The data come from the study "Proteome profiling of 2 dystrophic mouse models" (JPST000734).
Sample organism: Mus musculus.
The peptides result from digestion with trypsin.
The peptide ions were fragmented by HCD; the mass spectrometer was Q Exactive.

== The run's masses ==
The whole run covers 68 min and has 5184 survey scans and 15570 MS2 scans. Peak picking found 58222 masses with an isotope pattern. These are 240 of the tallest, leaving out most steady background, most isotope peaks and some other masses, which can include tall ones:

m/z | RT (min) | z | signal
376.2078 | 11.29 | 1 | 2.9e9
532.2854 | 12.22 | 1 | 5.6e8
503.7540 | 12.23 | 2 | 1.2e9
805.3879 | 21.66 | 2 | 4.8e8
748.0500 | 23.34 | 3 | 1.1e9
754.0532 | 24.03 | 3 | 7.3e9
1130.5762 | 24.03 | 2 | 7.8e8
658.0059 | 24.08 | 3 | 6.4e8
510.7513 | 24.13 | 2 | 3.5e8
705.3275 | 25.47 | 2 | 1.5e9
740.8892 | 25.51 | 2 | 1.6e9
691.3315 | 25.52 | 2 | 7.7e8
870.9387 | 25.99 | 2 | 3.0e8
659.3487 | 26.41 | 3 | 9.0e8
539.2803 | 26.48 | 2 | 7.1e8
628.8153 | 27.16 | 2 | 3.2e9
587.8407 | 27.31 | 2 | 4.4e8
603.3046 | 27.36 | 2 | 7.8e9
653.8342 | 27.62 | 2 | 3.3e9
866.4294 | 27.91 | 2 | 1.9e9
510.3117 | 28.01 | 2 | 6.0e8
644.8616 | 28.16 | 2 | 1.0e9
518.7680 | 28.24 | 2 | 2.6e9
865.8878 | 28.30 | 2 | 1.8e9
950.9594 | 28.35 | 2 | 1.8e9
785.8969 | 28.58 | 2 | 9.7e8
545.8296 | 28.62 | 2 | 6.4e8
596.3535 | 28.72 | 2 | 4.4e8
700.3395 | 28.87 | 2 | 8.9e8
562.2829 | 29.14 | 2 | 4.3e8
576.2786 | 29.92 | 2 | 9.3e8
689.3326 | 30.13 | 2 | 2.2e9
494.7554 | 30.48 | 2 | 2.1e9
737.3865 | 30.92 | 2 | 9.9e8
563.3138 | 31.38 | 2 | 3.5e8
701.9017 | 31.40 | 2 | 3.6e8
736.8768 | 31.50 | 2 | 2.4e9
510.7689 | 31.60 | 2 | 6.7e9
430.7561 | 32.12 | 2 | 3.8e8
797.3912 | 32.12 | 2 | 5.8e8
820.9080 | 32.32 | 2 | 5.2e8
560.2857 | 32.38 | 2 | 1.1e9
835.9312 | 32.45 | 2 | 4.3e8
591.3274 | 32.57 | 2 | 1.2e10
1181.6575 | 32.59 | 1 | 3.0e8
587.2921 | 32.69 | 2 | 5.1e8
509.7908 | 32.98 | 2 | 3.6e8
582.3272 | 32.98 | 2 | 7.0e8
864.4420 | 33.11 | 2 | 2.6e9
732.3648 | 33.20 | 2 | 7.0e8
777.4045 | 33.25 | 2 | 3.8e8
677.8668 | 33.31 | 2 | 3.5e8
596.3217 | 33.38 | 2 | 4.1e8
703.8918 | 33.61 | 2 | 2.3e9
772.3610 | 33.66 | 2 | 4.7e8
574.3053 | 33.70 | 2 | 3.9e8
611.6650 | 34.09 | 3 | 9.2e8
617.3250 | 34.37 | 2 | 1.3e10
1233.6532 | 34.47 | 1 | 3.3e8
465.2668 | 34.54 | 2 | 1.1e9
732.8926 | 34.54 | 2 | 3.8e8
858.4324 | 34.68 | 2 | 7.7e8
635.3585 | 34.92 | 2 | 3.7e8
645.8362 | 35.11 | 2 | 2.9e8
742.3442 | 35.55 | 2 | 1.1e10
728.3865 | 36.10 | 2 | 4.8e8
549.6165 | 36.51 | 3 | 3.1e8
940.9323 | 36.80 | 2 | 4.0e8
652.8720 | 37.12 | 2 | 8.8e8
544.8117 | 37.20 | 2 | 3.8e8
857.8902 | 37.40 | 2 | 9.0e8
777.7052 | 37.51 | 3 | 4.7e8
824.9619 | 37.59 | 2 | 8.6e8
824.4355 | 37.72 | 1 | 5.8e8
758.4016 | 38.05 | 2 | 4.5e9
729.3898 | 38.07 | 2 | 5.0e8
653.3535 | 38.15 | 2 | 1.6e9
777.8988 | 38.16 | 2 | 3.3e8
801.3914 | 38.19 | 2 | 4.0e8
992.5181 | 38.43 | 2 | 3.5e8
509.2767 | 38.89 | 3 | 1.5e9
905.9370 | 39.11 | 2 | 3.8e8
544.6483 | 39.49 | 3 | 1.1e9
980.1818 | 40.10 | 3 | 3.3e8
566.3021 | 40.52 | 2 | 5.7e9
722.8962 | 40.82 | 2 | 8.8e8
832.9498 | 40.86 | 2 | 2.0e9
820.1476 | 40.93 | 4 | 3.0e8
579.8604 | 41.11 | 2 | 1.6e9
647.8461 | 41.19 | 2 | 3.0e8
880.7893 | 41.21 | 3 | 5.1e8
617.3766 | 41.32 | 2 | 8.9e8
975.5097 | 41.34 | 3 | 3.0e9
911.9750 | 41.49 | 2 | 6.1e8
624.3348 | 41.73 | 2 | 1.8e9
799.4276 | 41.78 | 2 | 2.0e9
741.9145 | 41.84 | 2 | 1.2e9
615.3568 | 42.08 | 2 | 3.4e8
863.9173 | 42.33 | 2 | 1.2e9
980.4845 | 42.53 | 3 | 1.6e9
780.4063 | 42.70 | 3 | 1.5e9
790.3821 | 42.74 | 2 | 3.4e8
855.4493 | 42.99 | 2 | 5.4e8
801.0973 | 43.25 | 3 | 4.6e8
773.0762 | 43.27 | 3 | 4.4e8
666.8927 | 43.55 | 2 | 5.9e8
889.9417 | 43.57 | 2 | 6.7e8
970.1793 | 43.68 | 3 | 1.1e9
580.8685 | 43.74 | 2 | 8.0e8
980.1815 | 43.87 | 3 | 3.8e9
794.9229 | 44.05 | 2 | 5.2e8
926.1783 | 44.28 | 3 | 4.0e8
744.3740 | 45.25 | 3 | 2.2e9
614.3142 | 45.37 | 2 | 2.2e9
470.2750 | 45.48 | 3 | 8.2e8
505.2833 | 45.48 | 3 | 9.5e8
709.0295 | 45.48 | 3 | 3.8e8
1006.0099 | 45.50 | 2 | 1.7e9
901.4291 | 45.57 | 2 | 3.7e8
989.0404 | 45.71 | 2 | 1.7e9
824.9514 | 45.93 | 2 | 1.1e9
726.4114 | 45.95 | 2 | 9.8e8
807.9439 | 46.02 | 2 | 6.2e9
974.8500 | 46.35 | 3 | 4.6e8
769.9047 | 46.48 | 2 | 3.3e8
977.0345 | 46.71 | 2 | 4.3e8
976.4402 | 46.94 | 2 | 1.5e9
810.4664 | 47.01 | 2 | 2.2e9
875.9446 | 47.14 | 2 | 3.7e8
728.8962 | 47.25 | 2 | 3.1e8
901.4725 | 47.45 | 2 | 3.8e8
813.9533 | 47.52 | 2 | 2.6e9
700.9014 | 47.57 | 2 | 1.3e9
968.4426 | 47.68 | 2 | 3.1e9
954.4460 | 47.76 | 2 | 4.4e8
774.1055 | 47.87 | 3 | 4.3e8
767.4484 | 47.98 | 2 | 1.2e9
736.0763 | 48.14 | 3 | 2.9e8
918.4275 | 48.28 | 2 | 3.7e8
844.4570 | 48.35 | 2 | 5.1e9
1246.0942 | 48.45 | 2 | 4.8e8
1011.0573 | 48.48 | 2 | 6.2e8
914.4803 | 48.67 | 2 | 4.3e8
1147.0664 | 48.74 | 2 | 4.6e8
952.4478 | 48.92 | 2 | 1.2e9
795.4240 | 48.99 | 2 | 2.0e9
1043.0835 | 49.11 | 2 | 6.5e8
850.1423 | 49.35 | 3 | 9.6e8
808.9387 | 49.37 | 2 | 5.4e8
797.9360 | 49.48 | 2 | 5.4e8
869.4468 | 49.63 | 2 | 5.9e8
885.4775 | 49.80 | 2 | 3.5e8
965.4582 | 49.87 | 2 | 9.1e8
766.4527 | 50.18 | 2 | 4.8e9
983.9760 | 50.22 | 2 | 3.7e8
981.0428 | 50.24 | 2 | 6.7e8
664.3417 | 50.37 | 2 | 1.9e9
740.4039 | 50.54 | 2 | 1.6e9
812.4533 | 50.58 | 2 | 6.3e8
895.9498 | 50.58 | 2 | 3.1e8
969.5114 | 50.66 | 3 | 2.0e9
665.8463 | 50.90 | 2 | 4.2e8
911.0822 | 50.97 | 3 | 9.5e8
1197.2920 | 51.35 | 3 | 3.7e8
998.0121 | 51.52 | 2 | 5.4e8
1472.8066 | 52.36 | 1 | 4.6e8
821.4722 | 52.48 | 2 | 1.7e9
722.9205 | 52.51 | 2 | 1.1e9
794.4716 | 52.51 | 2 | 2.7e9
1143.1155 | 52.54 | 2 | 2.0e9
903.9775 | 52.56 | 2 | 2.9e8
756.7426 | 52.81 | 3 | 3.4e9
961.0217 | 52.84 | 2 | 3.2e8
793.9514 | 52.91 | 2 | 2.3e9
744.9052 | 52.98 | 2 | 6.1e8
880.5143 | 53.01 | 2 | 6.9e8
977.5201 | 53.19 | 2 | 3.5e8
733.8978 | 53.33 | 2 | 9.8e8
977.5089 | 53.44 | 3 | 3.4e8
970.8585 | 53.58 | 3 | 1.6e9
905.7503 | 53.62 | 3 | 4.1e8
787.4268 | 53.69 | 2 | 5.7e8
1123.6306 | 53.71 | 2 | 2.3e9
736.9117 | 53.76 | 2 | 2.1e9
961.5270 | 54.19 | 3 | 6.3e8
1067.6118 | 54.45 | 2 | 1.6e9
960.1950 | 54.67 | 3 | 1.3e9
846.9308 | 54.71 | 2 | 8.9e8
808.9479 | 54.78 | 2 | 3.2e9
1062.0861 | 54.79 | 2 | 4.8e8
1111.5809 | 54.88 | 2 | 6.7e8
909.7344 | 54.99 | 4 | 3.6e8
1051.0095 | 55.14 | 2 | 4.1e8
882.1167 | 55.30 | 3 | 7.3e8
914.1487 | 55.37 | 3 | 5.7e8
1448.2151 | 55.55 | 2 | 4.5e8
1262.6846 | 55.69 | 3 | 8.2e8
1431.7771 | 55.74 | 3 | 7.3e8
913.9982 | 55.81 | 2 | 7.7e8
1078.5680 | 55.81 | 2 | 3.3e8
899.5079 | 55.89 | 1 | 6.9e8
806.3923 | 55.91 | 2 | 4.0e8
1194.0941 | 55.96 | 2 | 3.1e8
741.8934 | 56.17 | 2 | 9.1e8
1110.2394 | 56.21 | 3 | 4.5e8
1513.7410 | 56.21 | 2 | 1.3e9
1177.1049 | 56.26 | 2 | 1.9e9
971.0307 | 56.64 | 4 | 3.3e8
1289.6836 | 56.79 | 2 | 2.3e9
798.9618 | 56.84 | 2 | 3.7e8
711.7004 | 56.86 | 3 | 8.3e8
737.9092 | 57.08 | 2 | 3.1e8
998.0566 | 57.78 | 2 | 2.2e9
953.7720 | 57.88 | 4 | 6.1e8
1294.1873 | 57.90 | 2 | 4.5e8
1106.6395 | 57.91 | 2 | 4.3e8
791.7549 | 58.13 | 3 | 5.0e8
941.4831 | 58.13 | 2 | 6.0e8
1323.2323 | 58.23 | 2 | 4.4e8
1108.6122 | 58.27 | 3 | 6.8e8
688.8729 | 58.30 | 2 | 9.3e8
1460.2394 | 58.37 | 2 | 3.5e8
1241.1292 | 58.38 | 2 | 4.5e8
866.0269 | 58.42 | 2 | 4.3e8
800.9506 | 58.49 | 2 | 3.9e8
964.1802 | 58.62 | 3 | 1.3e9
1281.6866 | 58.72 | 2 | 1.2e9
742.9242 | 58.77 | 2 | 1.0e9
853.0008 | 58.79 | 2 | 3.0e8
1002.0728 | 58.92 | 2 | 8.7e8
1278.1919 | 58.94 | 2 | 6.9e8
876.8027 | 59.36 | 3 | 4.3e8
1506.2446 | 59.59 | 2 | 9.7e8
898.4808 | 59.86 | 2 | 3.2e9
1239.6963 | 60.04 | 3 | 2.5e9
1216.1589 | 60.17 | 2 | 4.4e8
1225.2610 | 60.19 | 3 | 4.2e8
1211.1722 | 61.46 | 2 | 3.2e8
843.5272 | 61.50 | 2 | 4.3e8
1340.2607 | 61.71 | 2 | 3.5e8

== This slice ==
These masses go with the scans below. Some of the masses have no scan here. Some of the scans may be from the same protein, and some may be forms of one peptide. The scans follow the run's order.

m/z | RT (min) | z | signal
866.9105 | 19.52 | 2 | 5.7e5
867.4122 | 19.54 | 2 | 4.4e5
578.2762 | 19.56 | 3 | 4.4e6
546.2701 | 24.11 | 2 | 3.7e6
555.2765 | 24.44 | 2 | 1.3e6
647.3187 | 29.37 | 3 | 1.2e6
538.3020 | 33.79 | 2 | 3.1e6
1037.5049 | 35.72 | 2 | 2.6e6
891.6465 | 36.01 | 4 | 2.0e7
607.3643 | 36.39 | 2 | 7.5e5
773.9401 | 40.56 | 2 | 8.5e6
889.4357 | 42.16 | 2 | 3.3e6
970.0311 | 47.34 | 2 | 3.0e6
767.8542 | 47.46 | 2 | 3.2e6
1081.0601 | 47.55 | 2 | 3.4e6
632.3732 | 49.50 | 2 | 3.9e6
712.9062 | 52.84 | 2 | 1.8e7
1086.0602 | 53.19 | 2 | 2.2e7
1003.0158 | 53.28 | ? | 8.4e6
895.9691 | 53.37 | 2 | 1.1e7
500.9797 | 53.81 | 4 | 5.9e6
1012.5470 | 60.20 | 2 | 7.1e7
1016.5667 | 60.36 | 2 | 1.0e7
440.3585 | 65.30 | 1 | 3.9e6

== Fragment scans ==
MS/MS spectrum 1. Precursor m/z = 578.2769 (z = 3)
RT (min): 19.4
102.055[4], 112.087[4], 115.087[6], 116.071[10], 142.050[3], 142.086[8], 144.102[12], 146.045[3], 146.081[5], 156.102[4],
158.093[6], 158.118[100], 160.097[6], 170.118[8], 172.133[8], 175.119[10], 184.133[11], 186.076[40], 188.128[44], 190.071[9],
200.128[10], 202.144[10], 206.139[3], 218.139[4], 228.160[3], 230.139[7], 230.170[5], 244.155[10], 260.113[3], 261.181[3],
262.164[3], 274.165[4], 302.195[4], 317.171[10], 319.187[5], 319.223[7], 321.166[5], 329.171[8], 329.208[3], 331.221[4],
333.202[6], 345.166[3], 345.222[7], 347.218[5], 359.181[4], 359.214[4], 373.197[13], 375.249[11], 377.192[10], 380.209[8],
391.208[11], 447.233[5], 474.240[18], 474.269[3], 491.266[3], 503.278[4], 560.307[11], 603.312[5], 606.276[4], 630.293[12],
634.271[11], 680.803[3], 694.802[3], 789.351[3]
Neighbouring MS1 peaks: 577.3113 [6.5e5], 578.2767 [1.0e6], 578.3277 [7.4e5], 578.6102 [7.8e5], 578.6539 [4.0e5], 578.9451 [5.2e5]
Putative IDs:
1. (tmt)-EDC(cam)PQDREELGR (0.99)
Source protein: FAD-linked sulfhydryl oxidase ALR (Gfer, P56213)
Marked peaks: 102.055 (imm(E)) | 112.087 (imm(R-NH3)) | 158.093 (y1-NH3) | 175.119 (y1) | 230.170 (cleaved tag) | 331.221 (a1) | 345.222 (y3) | 359.214 (b1) | 380.209 (y6²⁺) | 474.240 (b2) | 474.269 (y4) | 603.312 (y5) | 606.276 (a3) | 630.293 (y10²⁺) | 634.271 (b3) | 694.802 (b9²⁺)

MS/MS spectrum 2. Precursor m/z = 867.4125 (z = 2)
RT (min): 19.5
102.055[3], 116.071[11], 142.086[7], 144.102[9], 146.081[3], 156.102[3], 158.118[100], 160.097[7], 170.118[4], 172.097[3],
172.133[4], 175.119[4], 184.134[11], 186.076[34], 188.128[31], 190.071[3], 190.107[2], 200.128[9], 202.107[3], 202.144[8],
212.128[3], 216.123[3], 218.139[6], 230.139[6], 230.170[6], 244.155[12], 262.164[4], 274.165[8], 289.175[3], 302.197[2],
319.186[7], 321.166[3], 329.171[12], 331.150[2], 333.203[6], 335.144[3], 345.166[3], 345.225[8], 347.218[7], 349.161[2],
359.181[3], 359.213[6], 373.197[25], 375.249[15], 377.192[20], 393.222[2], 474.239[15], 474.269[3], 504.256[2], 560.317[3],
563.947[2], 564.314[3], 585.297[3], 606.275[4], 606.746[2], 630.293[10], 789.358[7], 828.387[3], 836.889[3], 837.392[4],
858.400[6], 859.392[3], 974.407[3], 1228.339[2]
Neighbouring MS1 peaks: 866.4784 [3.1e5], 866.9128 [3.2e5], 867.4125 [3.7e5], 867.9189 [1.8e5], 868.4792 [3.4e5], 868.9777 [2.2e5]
Putative IDs:
1. (tmt)-EDC(cam)PQDREELGR with an M+1 precursor (0.90)
Source protein: FAD-linked sulfhydryl oxidase ALR (Gfer, P56213)
Marked peaks: 102.055 (imm(E)) | 175.119 (y1) | 230.170 (cleaved tag) | 345.225 (y3) | 359.213 (b1) | 474.239 (b2) | 474.269 (y4) | 585.297 (y5-H2O) | 606.275 (a3) | 630.293 (y10²⁺) | 858.400 (p-NH3²⁺) | 974.407 (b6)

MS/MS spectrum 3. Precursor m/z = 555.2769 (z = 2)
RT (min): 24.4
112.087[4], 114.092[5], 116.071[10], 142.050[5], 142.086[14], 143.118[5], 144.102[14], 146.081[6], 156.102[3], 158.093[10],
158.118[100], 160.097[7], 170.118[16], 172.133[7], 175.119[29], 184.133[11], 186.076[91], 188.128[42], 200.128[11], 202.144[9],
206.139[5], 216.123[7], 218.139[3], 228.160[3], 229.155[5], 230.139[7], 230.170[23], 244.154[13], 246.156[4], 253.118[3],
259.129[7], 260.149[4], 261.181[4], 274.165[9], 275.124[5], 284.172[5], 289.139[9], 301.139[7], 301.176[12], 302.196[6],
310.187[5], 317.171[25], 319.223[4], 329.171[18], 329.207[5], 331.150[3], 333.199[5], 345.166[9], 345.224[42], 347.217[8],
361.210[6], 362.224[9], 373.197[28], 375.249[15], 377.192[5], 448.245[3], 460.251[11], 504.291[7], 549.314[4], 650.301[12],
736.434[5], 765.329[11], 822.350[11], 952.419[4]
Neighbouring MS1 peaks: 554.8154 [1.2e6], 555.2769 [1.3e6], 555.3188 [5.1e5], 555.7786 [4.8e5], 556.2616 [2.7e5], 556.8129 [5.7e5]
Putative IDs:
1. (tmt)-MSSDDGIR (0.90)
2. (tmt)-M(ox)SADDGIR (0.05)
The evidence is split between these peptides.
Source protein: Beta-1-syntrophin (Sntb1, Q99L88)
Marked peaks (best match): 112.087 (imm(R-NH3)) | 158.093 (y1-NH3) | 175.119 (y1) | 230.170 (cleaved tag) | 345.224 (y3) | 361.210 (b1) | 448.245 (b2) | 460.251 (y4) | 650.301 (b4) | 765.329 (b5) | 822.350 (b6)

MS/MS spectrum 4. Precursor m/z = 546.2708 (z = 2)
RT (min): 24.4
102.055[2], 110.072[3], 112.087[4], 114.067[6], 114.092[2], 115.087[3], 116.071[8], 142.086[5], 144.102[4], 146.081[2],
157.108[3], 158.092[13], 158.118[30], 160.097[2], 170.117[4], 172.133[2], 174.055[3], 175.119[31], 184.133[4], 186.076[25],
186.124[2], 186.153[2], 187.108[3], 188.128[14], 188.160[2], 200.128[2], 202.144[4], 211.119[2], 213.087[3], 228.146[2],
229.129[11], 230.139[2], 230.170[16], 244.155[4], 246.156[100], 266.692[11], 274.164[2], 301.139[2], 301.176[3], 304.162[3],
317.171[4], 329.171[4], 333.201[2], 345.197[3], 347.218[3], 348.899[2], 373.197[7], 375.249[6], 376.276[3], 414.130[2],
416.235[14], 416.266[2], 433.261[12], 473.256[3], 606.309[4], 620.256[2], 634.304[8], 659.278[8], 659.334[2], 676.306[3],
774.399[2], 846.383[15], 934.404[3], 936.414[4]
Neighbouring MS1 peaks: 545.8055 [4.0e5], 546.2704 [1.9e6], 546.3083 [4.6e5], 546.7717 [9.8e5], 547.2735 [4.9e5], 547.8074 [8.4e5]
Putative IDs:
1. (tmt)-DAW(diox)ADPR (0.80)
2. (tmt)-DAW(diox)APDR (0.10)
Two adjacent residues could be the other way round.
Source protein: H2-Q10 protein (H2-Q10, Q8HWL1), if the peptide is right
Marked peaks (best match): 112.087 (imm(R-NH3)) | 157.108 (y1-H2O) | 158.092 (y1-NH3) | 175.119 (y1) | 230.170 (cleaved tag) | 345.197 (b1) | 416.235 (b2) | 606.309 (a3) | 634.304 (b3) | 659.278 (y5-NH3) | 676.306 (y5)

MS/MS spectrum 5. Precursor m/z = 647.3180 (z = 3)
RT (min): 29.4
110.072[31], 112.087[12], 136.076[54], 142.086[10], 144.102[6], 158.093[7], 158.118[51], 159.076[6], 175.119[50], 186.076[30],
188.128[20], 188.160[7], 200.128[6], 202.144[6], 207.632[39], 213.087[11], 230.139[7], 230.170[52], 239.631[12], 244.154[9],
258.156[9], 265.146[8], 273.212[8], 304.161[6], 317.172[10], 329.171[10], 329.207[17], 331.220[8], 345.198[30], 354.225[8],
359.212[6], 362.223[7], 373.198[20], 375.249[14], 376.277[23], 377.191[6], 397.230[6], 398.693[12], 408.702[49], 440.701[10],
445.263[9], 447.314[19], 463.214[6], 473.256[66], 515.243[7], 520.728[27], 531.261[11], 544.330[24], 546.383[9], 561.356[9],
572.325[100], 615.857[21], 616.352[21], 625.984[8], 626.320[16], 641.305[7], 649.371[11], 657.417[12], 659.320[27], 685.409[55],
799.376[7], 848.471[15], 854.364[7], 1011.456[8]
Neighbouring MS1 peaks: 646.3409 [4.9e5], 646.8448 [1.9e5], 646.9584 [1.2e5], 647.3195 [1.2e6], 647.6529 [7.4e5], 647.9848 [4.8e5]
Putative IDs:
1. (tmt)-DQVIYPDSAEDM(ox)RR (0.99)
Source protein: ATP-binding cassette sub-family D member 1 (Abcd1, P48410)
Marked peaks: 112.087 (imm(R-NH3)) | 136.076 (imm(Y)) | 158.093 (y1-NH3) | 175.119 (y1) | 207.632 (y3-CH4SO²⁺) | 230.170 (cleaved tag) | 239.631 (y3²⁺) | 331.220 (y2) | 345.198 (b1) | 408.702 (y7-CH4SO²⁺) | 440.701 (y7²⁺) | 445.263 (a2) | 473.256 (b2) | 544.330 (a3) | 572.325 (b3) | 625.984 (p-CH4SO³⁺) | 626.320 (p-CH4SO³⁺ iso1) | 657.417 (a4) | 685.409 (b4) | 848.471 (b5)

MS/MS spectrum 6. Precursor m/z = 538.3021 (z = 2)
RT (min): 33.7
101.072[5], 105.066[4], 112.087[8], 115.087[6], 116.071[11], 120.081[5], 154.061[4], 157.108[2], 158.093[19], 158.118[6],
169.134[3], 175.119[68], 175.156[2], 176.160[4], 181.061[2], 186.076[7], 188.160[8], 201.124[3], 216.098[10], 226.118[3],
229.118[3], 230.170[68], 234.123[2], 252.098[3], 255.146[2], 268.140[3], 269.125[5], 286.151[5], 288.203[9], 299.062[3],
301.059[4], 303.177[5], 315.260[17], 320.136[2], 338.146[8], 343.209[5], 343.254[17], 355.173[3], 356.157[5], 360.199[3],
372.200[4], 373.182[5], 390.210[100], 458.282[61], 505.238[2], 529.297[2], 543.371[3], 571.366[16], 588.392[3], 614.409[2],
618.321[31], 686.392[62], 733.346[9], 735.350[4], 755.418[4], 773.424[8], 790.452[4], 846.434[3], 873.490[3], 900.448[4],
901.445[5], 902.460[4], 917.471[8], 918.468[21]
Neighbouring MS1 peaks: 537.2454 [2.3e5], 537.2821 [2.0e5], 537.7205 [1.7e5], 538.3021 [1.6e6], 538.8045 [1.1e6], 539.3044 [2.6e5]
Putative IDs:
1. (tmt)-LDLDSQR (0.45)
2. (tmt)-LLDDSQR (0.30)
3. something else (0.25)
Two adjacent residues could be the other way round.
Marked peaks (best match): 101.072 (imm(Q)) | 112.087 (imm(R-NH3)) | 157.108 (y1-H2O) | 158.093 (y1-NH3) | 175.119 (y1) | 201.124 (int. DL-CO) | 216.098 (int. SQ) | 229.118 (int. DL) | 230.170 (cleaved tag) | 286.151 (y2-NH3) | 303.177 (y2) | 315.260 (a1) | 343.254 (b1) | 372.200 (y3-H2O) | 373.182 (y3-NH3) | 390.210 (y3) | 458.282 (b2) | 505.238 (y4) | 529.297 (p-H2O²⁺) | 543.371 (a3) | 571.366 (b3) | 618.321 (y5) | 686.392 (b4) | 733.346 (y6) | 755.418 (b5-H2O) | 773.424 (b5)

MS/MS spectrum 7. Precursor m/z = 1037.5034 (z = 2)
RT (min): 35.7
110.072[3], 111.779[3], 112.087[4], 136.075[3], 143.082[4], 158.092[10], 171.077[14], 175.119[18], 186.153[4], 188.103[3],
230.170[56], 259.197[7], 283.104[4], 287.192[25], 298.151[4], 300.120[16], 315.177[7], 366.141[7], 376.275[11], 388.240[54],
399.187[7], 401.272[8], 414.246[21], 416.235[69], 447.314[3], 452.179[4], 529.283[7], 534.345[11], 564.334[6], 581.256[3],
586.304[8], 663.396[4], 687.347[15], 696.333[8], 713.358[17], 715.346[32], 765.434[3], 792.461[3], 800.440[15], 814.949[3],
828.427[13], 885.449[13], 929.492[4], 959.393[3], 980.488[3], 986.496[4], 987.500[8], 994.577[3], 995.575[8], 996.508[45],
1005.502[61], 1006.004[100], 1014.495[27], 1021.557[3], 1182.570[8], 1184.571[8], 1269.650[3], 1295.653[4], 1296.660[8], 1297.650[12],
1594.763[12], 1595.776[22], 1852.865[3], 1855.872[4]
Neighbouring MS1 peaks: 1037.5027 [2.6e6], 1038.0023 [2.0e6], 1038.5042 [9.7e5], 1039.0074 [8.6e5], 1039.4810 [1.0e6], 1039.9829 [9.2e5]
Putative IDs:
1. (tmt)-GEP(ox)GELGEP(ox)GLP(ox)GEVGM(ox)R (0.75)
2. something else (0.25)
Source protein: Collagen, type XXII, alpha 1 (Col22a1, E9Q7P1), if the peptide is right
Marked peaks: 112.087 (imm(R-NH3)) | 158.092 (y1-NH3) | 175.119 (y1) | 230.170 (cleaved tag) | 259.197 (a1) | 287.192 (b1) | 300.120 (int. EP(ox)G) | 315.177 (y3-CH4SO) | 388.240 (a2) | 399.187 (int. P(ox)GEV) | 414.246 (y4-CH4SO) | 416.235 (b2) | 529.283 (b3) | 586.304 (b4) | 687.347 (a5) | 713.358 (y7-CH4SO) | 715.346 (b5) | 800.440 (a6) | 828.427 (b6) | 885.449 (b7) | 986.496 (a8) | 996.508 (y10-CH4SO) | 1005.502 (p-CH4SO²⁺) | 1006.004 (p-CH4SO²⁺ iso1) | 1014.495 (b8) | 1182.570 (y12-CH4SO) | 1184.571 (b10) | 1269.650 (a11) | 1295.653 (y13-CH4SO) | 1297.650 (b11) | 1594.763 (y16-CH4SO) | 1595.776 (y16-CH4SO iso1)

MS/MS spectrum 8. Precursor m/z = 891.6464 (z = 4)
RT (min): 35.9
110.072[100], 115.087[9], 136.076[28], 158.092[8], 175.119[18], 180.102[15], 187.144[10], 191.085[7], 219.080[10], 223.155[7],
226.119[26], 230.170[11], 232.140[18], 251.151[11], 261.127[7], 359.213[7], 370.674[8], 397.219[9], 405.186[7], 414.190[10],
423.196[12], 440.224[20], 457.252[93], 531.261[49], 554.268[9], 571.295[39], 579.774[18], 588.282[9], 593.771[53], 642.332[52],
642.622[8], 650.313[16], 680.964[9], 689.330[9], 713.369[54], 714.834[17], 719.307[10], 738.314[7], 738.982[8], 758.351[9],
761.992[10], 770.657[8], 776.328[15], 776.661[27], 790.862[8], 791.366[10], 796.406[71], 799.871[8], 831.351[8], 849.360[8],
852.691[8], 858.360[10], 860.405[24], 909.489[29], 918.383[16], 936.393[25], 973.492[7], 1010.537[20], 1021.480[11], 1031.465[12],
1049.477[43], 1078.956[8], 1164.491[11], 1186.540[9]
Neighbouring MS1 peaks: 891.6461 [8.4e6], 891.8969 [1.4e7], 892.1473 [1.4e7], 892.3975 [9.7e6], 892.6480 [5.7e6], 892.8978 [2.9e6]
Putative IDs:
1. (tmt)-EGDGTC(cam)SLHIESTHGDDDGNYTIM(ox)AANPQGR (0.99)
Source protein: Myopalladin (Mypn, Q5DTJ9)
Marked peaks: 110.072 (imm(H)) | 136.076 (imm(Y)) | 158.092 (y1-NH3) | 175.119 (y1) | 191.085 (int. M(ox)A-CO) | 219.080 (int. M(ox)A) | 223.155 (int. LH-CO) | 226.119 (int. PQ) | 230.170 (cleaved tag) | 232.140 (y2) | 251.151 (int. LH) | 261.127 (int. IM(ox)) | 359.213 (b1) | 440.224 (y4-NH3) | 457.252 (y4) | 531.261 (b3) | 554.268 (y5-NH3) | 571.295 (y5) | 588.282 (b4) | 593.771 (b9²⁺) | 642.332 (y6) | 642.622 (b16³⁺) | 650.313 (b10²⁺) | 680.964 (b17³⁺) | 689.330 (b5) | 713.369 (y7) | 714.834 (b11²⁺) | 719.307 (b18³⁺) | 738.314 (b19³⁺) | 758.351 (b12²⁺) | 776.328 (b20³⁺) | 776.661 (b20³⁺ iso1) | 796.406 (y8-CH4SO) | 799.871 (b13-H2O²⁺) | 831.351 (b6-H2O) | 849.360 (b6) | 860.405 (y8) | 909.489 (y9-CH4SO) | 918.383 (b7-H2O) | 936.393 (b7) | 973.492 (y9) | 1010.537 (y10-CH4SO) | 1021.480 (a8) | 1031.465 (b8-H2O) | 1049.477 (b8) | 1186.540 (b9)

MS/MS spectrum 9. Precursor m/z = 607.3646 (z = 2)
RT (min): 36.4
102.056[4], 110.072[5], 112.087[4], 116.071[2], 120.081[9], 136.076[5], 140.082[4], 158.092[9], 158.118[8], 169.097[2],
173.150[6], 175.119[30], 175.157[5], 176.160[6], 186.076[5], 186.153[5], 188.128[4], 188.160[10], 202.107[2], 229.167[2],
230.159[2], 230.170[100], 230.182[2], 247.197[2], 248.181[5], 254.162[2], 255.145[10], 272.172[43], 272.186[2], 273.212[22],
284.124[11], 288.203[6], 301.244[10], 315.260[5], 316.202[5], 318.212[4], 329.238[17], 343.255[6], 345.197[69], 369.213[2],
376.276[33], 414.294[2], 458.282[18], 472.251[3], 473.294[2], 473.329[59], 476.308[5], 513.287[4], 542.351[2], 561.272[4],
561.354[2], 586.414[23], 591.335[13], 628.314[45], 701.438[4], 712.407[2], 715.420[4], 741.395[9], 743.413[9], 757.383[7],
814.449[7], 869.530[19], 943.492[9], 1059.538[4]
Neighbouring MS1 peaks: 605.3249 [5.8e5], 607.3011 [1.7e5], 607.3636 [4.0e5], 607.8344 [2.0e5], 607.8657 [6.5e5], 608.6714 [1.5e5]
Putative IDs:
1. (tmt)-N(deam)PADLPK(tmt) (0.99)
Source protein: Elongation factor 2 (Eef2, P58252)
Marked peaks: 230.170 (cleaved tag) | 284.124 (int. PAD) | 345.197 (b1) | 376.276 (y1) | 473.329 (y2) | 513.287 (b3) | 586.414 (y3) | 628.314 (b4) | 701.438 (y4) | 741.395 (b5) | 869.530 (y6)

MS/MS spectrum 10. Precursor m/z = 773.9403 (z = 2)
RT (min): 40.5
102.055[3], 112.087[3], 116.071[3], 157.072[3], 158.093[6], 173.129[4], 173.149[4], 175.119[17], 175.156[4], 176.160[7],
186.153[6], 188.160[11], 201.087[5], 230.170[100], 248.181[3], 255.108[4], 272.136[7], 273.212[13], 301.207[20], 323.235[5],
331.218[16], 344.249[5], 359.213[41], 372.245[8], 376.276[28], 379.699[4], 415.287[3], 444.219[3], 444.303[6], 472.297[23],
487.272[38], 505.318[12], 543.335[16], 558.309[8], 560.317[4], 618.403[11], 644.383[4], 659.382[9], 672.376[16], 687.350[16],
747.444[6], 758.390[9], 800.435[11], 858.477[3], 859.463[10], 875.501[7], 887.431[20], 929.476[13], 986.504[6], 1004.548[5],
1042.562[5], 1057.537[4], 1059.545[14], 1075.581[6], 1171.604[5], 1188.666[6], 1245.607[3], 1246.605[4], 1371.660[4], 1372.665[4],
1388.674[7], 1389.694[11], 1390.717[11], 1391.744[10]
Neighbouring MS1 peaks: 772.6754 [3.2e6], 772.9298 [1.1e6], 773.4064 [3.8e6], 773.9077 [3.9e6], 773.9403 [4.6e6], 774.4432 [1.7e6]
Putative IDs:
1. (tmt)-ELAEQELEK(tmt) (0.99)
Source protein: Plectin (Plec, Q9QXS1)
Marked peaks: 102.055 (imm(E)) | 230.170 (cleaved tag) | 331.218 (a1) | 359.213 (b1) | 376.276 (y1) | 444.303 (a2) | 472.297 (b2) | 505.318 (y2) | 543.335 (b3) | 618.403 (y3) | 644.383 (a4) | 672.376 (b4) | 747.444 (y4) | 800.435 (b5) | 858.477 (y5-NH3) | 875.501 (y5) | 929.476 (b6) | 1004.548 (y6) | 1042.562 (b7) | 1075.581 (y7) | 1171.604 (b8) | 1188.666 (y8)

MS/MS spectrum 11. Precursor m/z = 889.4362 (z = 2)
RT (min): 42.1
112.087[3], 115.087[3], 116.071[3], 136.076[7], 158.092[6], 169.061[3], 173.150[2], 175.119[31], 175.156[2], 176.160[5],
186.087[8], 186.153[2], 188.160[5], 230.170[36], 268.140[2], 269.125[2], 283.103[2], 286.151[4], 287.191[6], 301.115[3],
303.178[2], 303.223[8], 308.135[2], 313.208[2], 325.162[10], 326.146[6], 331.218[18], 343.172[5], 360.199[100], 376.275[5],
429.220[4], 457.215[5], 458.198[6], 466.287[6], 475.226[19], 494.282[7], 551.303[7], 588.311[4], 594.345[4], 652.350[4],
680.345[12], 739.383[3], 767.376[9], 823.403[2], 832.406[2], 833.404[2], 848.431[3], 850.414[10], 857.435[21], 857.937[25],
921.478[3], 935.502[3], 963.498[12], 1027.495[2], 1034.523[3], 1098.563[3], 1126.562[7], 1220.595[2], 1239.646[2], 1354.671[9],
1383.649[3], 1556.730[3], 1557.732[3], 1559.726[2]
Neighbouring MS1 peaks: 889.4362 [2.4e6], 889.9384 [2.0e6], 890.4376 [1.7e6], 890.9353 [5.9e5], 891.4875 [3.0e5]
Putative IDs:
1. (tmt)-TYGESM(ox)LYLDGQR (0.99)
Source protein: Acyl-coenzyme A thioesterase 9, mitochondrial (Acot9, Q9R0X4) (or a close relative)
Marked peaks: 112.087 (imm(R-NH3)) | 136.076 (imm(Y)) | 158.092 (y1-NH3) | 175.119 (y1) | 186.087 (int. GQ) | 230.170 (cleaved tag) | 286.151 (y2-NH3) | 301.115 (int. DGQ) | 303.178 (y2) | 303.223 (a1) | 331.218 (b1) | 343.172 (y3-NH3) | 360.199 (y3) | 457.215 (y4-H2O) | 458.198 (y4-NH3) | 466.287 (a2) | 475.226 (y4) | 494.282 (b2) | 551.303 (b3) | 588.311 (y5) | 652.350 (a4) | 680.345 (b4) | 739.383 (a5) | 767.376 (b5) | 850.414 (b6-CH4SO) | 857.435 (p-CH4SO²⁺) | 857.937 (p-CH4SO²⁺ iso1) | 963.498 (b7-CH4SO) | 1027.495 (b7) | 1034.523 (y9-CH4SO) | 1126.562 (b8-CH4SO) | 1220.595 (y11-CH4SO) | 1239.646 (b9-CH4SO) | 1354.671 (b10-CH4SO) | 1383.649 (y12-CH4SO)

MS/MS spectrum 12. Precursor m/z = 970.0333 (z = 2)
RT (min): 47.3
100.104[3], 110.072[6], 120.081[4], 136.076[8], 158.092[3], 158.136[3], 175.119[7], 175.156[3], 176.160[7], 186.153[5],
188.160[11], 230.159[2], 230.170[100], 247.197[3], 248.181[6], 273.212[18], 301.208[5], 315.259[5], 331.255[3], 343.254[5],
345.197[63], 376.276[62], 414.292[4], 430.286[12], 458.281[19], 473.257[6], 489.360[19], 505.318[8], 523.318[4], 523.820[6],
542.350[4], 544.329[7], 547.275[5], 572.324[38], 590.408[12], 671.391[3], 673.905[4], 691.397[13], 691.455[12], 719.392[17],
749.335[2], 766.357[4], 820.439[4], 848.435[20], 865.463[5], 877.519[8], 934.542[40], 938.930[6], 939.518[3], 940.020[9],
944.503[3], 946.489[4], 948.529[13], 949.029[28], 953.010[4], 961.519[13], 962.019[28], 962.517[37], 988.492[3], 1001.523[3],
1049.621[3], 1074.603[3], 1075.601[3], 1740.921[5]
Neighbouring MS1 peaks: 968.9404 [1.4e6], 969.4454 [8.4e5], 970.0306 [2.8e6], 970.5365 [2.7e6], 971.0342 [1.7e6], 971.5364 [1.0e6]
Putative IDs:
1. (tmt)-DLNFERGGETTLK(tmt) with an M+1 precursor (0.90)
Source protein: Protein NDRG2 (Ndrg2, Q9QYG0)
Marked peaks: 120.081 (imm(F)) | 230.170 (cleaved tag) | 345.197 (b1) | 376.276 (y1) | 430.286 (a2) | 458.281 (b2) | 489.360 (y2) | 544.329 (a3) | 572.324 (b3) | 590.408 (y3) | 691.397 (a4) | 691.455 (y4) | 719.392 (b4) | 820.439 (a5) | 848.435 (b5) | 877.519 (y6) | 934.542 (y7)

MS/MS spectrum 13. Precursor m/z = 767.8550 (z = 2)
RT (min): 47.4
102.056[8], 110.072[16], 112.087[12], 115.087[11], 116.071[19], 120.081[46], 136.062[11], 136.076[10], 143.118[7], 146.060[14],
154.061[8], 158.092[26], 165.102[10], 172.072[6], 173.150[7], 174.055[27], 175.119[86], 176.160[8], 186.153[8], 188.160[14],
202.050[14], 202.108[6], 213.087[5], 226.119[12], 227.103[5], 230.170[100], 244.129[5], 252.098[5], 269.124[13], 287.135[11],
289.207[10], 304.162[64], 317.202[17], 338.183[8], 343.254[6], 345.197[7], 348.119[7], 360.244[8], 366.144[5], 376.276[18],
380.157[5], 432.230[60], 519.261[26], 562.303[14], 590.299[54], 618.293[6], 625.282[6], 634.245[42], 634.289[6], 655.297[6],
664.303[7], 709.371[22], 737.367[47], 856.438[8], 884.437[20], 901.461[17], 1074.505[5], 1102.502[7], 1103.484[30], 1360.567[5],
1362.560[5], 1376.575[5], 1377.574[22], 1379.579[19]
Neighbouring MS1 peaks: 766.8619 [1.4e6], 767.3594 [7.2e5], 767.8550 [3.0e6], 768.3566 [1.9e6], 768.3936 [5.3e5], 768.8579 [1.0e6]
Putative IDs:
1. (tmt)-SDSAFFW(diox)EER (0.90)
Source protein: Rho-associated protein kinase 2 (Rock2, P70336) (or a close relative)
Marked peaks: 102.056 (imm(E)) | 112.087 (imm(R-NH3)) | 120.081 (imm(F)) | 158.092 (y1-NH3) | 175.119 (y1) | 230.170 (cleaved tag) | 287.135 (y2-NH3) | 289.207 (a1) | 304.162 (y2) | 317.202 (b1) | 348.119 (int. W(diox)E) | 366.144 (int. FW(diox)) | 432.230 (b2) | 519.261 (b3) | 562.303 (a4) | 590.299 (b4) | 634.245 (y4-NH3) | 709.371 (a5) | 737.367 (b5) | 856.438 (a6) | 884.437 (b6) | 1074.505 (a7) | 1102.502 (b7) | 1103.484 (y8)

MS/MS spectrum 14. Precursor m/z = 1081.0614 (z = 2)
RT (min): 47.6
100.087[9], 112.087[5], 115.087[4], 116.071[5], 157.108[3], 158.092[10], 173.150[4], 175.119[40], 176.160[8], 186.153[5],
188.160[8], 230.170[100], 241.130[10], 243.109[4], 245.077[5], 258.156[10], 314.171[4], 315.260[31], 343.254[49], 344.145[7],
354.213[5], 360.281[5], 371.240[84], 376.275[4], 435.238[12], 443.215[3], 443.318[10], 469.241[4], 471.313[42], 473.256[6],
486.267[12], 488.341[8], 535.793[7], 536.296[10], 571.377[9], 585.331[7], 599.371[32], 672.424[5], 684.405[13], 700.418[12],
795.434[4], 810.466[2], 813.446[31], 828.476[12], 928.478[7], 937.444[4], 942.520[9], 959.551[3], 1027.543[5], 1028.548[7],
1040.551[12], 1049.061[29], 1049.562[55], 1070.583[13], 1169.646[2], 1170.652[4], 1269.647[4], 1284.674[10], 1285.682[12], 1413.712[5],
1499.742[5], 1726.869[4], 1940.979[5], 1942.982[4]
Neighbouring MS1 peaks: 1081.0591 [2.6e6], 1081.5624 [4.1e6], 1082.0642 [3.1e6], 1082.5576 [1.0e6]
Putative IDs:
1. (tmt)-LQQTQNQVDEVVDIM(ox)R (0.99)
Source protein: Vesicle-associated membrane protein 3 (Vamp3, P63024)
Marked peaks: 112.087 (imm(R-NH3)) | 157.108 (y1-H2O) | 158.092 (y1-NH3) | 175.119 (y1) | 230.170 (cleaved tag) | 258.156 (y2-CH4SO) | 314.171 (int. VVD) | 315.260 (a1) | 343.254 (b1) | 344.145 (int. VDE) | 371.240 (y3-CH4SO) | 435.238 (y3) | 443.215 (int. VDEV) | 443.318 (a2) | 471.313 (b2) | 486.267 (y4-CH4SO) | 571.377 (a3) | 585.331 (y5-CH4SO) | 599.371 (b3) | 672.424 (a4) | 684.405 (y6-CH4SO) | 700.418 (b4) | 810.466 (b5-H2O) | 813.446 (y7-CH4SO) | 828.476 (b5) | 928.478 (y8-CH4SO) | 942.520 (b6) | 1027.543 (y9-CH4SO) | 1049.061 (p-CH4SO²⁺) | 1049.562 (p-CH4SO²⁺ iso1) | 1070.583 (b7) | 1169.646 (b8) | 1269.647 (y11-CH4SO) | 1284.674 (b9) | 1285.682 (b9 iso1) | 1413.712 (b10) | 1726.869 (b13)

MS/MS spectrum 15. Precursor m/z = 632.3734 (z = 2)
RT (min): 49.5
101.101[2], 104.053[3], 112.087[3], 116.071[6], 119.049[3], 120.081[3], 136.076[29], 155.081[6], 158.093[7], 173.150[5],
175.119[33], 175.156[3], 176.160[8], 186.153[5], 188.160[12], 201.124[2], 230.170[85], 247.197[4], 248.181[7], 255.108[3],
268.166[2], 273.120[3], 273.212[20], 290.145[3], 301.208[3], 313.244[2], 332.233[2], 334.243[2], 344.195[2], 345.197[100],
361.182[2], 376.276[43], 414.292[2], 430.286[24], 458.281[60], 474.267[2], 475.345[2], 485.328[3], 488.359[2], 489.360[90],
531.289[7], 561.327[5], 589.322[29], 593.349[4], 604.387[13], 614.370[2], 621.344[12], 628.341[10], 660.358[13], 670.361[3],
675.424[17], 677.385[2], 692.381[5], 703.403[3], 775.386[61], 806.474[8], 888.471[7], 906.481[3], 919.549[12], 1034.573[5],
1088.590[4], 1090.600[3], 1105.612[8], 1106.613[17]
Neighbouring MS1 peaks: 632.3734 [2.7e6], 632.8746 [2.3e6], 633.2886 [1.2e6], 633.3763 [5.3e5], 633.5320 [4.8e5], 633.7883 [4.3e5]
Putative IDs:
1. (tmt)-DLMADLK(tmt) (0.99)
Source protein: Annexin A6 (Anxa6, P14824)
Marked peaks: 104.053 (imm(M)) | 230.170 (cleaved tag) | 345.197 (b1) | 376.276 (y1) | 430.286 (a2) | 458.281 (b2) | 489.360 (y2) | 561.327 (a3) | 589.322 (b3) | 604.387 (y3) | 660.358 (b4) | 675.424 (y4) | 775.386 (b5) | 888.471 (b6) | 919.549 (y6)

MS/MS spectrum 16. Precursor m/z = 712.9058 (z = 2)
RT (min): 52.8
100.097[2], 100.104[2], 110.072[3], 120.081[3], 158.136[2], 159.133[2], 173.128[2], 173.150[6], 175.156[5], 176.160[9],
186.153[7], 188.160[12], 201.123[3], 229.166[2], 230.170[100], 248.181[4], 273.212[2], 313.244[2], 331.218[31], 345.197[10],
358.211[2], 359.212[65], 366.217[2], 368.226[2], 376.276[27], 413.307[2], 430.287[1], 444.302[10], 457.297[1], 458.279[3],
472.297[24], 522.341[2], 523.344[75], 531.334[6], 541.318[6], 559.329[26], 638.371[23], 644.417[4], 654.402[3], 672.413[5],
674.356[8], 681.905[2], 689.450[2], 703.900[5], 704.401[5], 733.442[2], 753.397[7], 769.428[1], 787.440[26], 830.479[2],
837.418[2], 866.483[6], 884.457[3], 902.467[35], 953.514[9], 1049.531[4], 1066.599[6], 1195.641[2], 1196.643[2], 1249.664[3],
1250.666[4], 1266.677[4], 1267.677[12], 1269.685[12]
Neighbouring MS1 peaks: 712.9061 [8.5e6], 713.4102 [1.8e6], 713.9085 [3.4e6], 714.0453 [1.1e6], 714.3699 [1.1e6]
Putative IDs:
1. (tmt)-ELSLDDFK(tmt) (0.99)
Source protein: Thioredoxin-dependent peroxide reductase, mitochondrial (Prdx3, P20108)
Marked peaks: 120.081 (imm(F)) | 173.128 (int. LS-CO) | 201.123 (int. LS) | 230.170 (cleaved tag) | 331.218 (a1) | 359.212 (b1) | 376.276 (y1) | 444.302 (a2) | 472.297 (b2) | 523.344 (y2) | 531.334 (a3) | 541.318 (b3-H2O) | 559.329 (b3) | 638.371 (y3) | 644.417 (a4) | 654.402 (b4-H2O) | 672.413 (b4) | 703.900 (p-H2O²⁺) | 704.401 (p-H2O²⁺ iso1) | 753.397 (y4) | 769.428 (b5-H2O) | 787.440 (b5) | 866.483 (y5) | 884.457 (b6-H2O) | 902.467 (b6) | 953.514 (y6) | 1049.531 (b7) | 1066.599 (y7)

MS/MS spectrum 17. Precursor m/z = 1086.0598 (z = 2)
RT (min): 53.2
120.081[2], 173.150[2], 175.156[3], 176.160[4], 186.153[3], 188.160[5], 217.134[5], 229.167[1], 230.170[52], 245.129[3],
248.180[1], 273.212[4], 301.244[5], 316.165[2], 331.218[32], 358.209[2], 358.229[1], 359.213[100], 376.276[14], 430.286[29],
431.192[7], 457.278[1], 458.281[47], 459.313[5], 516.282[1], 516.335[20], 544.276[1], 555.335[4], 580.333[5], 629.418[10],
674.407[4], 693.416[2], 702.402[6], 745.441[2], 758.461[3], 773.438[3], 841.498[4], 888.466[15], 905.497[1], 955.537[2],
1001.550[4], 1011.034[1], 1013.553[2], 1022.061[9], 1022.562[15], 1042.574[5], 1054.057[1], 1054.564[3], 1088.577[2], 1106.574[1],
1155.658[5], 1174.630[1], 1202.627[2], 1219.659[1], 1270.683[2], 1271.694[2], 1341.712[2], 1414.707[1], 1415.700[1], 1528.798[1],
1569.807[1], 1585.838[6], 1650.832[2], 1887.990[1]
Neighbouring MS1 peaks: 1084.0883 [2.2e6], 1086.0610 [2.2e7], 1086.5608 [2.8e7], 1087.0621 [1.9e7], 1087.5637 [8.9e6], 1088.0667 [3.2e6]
Putative IDs:
1. (tmt)-EVPFADLSNM(ox)EIGM(ox)K(tmt) (0.99)
Source protein: Scaffold protein ILK (Ilk, O55222)
Marked peaks: 120.081 (imm(F)) | 217.134 (int. PF-CO) | 230.170 (cleaved tag) | 245.129 (int. PF) | 316.165 (int. PFA) | 331.218 (a1) | 359.213 (b1) | 376.276 (y1) | 430.286 (a2) | 431.192 (int. PFAD) | 458.281 (b2) | 459.313 (y2-CH4SO) | 516.335 (y3-CH4SO) | 544.276 (int. PFADL) | 555.335 (b3) | 580.333 (y3) | 629.418 (y4-CH4SO) | 674.407 (a4) | 693.416 (y4) | 702.402 (b4) | 745.441 (a5) | 758.461 (y5-CH4SO) | 773.438 (b5) | 888.466 (b6) | 905.497 (y6-CH4SO) | 1001.550 (b7) | 1054.057 (p-CH4SO²⁺) | 1054.564 (p-CH4SO²⁺ iso1) | 1088.577 (b8) | 1106.574 (y8-CH4SO) | 1174.630 (a9) | 1202.627 (b9) | 1219.659 (y9-CH4SO) | 1414.707 (b11-CH4SO) | 1415.700 (b11-CH4SO iso1)

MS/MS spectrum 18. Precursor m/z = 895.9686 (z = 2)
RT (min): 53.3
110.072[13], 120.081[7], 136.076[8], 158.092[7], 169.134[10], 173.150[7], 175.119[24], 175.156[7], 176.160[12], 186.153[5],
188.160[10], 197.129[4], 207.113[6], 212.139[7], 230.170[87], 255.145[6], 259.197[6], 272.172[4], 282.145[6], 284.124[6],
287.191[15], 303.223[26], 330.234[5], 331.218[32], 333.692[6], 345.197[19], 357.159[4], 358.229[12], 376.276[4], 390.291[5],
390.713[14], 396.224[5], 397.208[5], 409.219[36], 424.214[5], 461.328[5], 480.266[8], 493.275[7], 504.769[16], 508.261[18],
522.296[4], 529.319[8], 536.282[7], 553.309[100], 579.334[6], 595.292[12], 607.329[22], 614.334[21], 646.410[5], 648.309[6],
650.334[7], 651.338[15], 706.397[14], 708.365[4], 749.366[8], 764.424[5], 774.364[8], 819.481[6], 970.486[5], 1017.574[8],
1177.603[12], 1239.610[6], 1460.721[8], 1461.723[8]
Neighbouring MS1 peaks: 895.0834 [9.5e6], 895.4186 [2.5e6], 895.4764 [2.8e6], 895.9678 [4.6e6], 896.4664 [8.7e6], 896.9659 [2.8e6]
Putative IDs:
1. (tmt)-TPADC(cam)PVIAIDSFR (0.99)
Source protein: Endoplasmic reticulum resident protein 44 (Erp44, Q9D1Q6)
Marked peaks: 120.081 (imm(F)) | 158.092 (y1-NH3) | 175.119 (y1) | 230.170 (cleaved tag) | 284.124 (int. PAD) | 303.223 (a1) | 331.218 (b1) | 357.159 (int. C(cam)PV) | 409.219 (y3) | 614.334 (b4) | 708.365 (y6) | 774.364 (b5) | 970.486 (b7) | 1017.574 (y9) | 1177.603 (y10) | 1460.721 (y13) | 1461.723 (y13 iso1)

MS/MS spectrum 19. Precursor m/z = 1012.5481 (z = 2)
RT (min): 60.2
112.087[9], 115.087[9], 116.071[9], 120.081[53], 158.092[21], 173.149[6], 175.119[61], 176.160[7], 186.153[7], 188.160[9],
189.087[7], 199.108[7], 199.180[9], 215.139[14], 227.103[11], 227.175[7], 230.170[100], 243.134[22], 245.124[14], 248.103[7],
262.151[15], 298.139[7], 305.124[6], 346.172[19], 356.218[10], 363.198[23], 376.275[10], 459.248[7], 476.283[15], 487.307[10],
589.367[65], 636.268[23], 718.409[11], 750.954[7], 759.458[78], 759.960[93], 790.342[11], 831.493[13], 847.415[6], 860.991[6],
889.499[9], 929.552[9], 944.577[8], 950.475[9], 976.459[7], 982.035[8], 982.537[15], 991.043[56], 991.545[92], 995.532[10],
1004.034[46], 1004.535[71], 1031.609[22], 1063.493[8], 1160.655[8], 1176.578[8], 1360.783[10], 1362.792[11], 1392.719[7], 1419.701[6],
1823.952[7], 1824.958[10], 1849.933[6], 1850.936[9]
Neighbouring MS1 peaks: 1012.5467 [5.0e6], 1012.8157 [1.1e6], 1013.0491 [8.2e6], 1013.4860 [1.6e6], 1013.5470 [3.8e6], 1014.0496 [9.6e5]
Putative IDs:
1. (tmt)-FGSDK(succ)ESILELITSR (0.90)
Source protein: Annexin A6 (Anxa6, P14824)
Marked peaks: 112.087 (imm(R-NH3)) | 120.081 (imm(F)) | 158.092 (y1-NH3) | 175.119 (y1) | 230.170 (cleaved tag) | 245.124 (y2-NH3) | 262.151 (y2) | 346.172 (y3-NH3) | 356.218 (int. ILE) | 363.198 (y3) | 476.283 (y4) | 589.367 (y5) | 718.409 (y6) | 831.493 (y7) | 944.577 (y8) | 1004.034 (p-NH3²⁺) | 1004.535 (p-NH3²⁺ iso1) | 1031.609 (y9) | 1160.655 (y10)

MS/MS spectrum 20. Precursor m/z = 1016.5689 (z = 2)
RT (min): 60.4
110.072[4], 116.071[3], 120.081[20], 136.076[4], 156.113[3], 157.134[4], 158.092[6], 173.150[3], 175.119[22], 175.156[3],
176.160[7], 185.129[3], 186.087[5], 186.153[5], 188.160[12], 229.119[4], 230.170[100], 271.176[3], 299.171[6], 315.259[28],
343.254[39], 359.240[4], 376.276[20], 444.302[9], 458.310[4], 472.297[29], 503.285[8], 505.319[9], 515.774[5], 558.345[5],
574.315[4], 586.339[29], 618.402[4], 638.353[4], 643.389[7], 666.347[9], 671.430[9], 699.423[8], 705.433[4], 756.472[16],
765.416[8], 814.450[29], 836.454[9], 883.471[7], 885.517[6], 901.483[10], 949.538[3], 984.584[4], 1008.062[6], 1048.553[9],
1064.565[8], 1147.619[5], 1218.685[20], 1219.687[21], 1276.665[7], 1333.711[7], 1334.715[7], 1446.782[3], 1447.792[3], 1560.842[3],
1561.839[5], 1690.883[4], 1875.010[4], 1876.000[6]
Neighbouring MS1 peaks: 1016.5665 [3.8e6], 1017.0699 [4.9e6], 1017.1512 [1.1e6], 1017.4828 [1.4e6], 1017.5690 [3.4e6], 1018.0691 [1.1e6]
Putative IDs:
1. (tmt)-LENIDSFVELGQVALR (0.99)
Source protein: Nicastrin (Ncstn, P57716)
Marked peaks: 120.081 (imm(F)) | 157.134 (int. AL-CO) | 158.092 (y1-NH3) | 175.119 (y1) | 185.129 (int. AL) | 186.087 (int. GQ) | 229.119 (int. ID) | 230.170 (cleaved tag) | 271.176 (y2-NH3) | 299.171 (int. LGQ) | 315.259 (a1) | 343.254 (b1) | 359.240 (y3) | 444.302 (a2) | 458.310 (y4) | 472.297 (b2) | 558.345 (a3) | 586.339 (b3) | 643.389 (y6) | 671.430 (a4) | 699.423 (b4) | 756.472 (y7) | 814.450 (b5) | 883.471 (b6-H2O) | 885.517 (y8) | 901.483 (b6) | 984.584 (y9) | 1008.062 (p-NH3²⁺) | 1048.553 (b7) | 1147.619 (b8) | 1218.685 (y11) | 1219.687 (y11 iso1) | 1276.665 (b9) | 1333.711 (y12) | 1334.715 (y12 iso1) | 1560.842 (y14) | 1561.839 (y14 iso1)

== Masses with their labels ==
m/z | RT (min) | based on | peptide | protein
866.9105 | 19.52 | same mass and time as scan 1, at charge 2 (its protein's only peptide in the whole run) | (tmt)-EDC(cam)PQDREELGR | Gfer (rests on one peptide)
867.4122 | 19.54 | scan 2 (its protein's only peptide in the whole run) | (tmt)-EDC(cam)PQDREELGR with an M+1 precursor | Gfer (rests on one peptide)
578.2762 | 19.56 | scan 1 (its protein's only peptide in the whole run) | (tmt)-EDC(cam)PQDREELGR | Gfer (rests on one peptide)
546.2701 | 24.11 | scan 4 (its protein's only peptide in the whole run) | (tmt)-DAW(diox)ADPR (uncertain) | H2-Q10, if the peptide is right (rests on one peptide)
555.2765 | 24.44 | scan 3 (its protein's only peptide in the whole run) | (tmt)-MSSDDGIR | Sntb1 (rests on one peptide)
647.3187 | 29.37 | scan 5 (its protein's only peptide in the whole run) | (tmt)-DQVIYPDSAEDM(ox)RR | Abcd1 (rests on one peptide)
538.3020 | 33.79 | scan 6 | (tmt)-LDLDSQR (only a guess) | -
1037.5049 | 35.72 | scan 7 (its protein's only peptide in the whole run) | (tmt)-GEP(ox)GELGEP(ox)GLP(ox)GEVGM(ox)R (uncertain) | Col22a1, if the peptide is right (rests on one peptide)
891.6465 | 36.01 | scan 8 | (tmt)-EGDGTC(cam)SLHIESTHGDDDGNYTIM(ox)AANPQGR | Mypn
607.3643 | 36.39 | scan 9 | (tmt)-N(deam)PADLPK(tmt) | Eef2
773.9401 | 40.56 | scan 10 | (tmt)-ELAEQELEK(tmt) | Plec
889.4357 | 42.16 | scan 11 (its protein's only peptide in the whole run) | (tmt)-TYGESM(ox)LYLDGQR | Acot9 (or a close relative) (rests on one peptide)
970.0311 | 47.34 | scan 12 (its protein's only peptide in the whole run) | (tmt)-DLNFERGGETTLK(tmt) with an M+1 precursor | Ndrg2 (rests on one peptide)
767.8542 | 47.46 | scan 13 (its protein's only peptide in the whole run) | (tmt)-SDSAFFW(diox)EER | Rock2 (or a close relative) (rests on one peptide)
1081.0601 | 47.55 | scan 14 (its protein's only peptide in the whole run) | (tmt)-LQQTQNQVDEVVDIM(ox)R | Vamp3 (rests on one peptide)
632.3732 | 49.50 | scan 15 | (tmt)-DLMADLK(tmt) | Anxa6
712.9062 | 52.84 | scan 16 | (tmt)-ELSLDDFK(tmt) | Prdx3
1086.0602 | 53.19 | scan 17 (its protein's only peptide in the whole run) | (tmt)-EVPFADLSNM(ox)EIGM(ox)K(tmt) | Ilk (rests on one peptide)
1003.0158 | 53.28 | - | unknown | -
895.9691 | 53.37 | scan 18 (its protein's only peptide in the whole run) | (tmt)-TPADC(cam)PVIAIDSFR | Erp44 (rests on one peptide)
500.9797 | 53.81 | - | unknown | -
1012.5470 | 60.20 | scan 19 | (tmt)-FGSDK(succ)ESILELITSR | Anxa6
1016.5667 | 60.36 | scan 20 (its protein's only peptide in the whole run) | (tmt)-LENIDSFVELGQVALR | Ncstn (rests on one peptide)
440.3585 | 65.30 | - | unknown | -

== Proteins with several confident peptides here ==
- Scans 15 and 19: 2 peptides of Annexin A6 (Anxa6, P14824). These scans cover residues 36-50 and 412-418 of its 673 residues.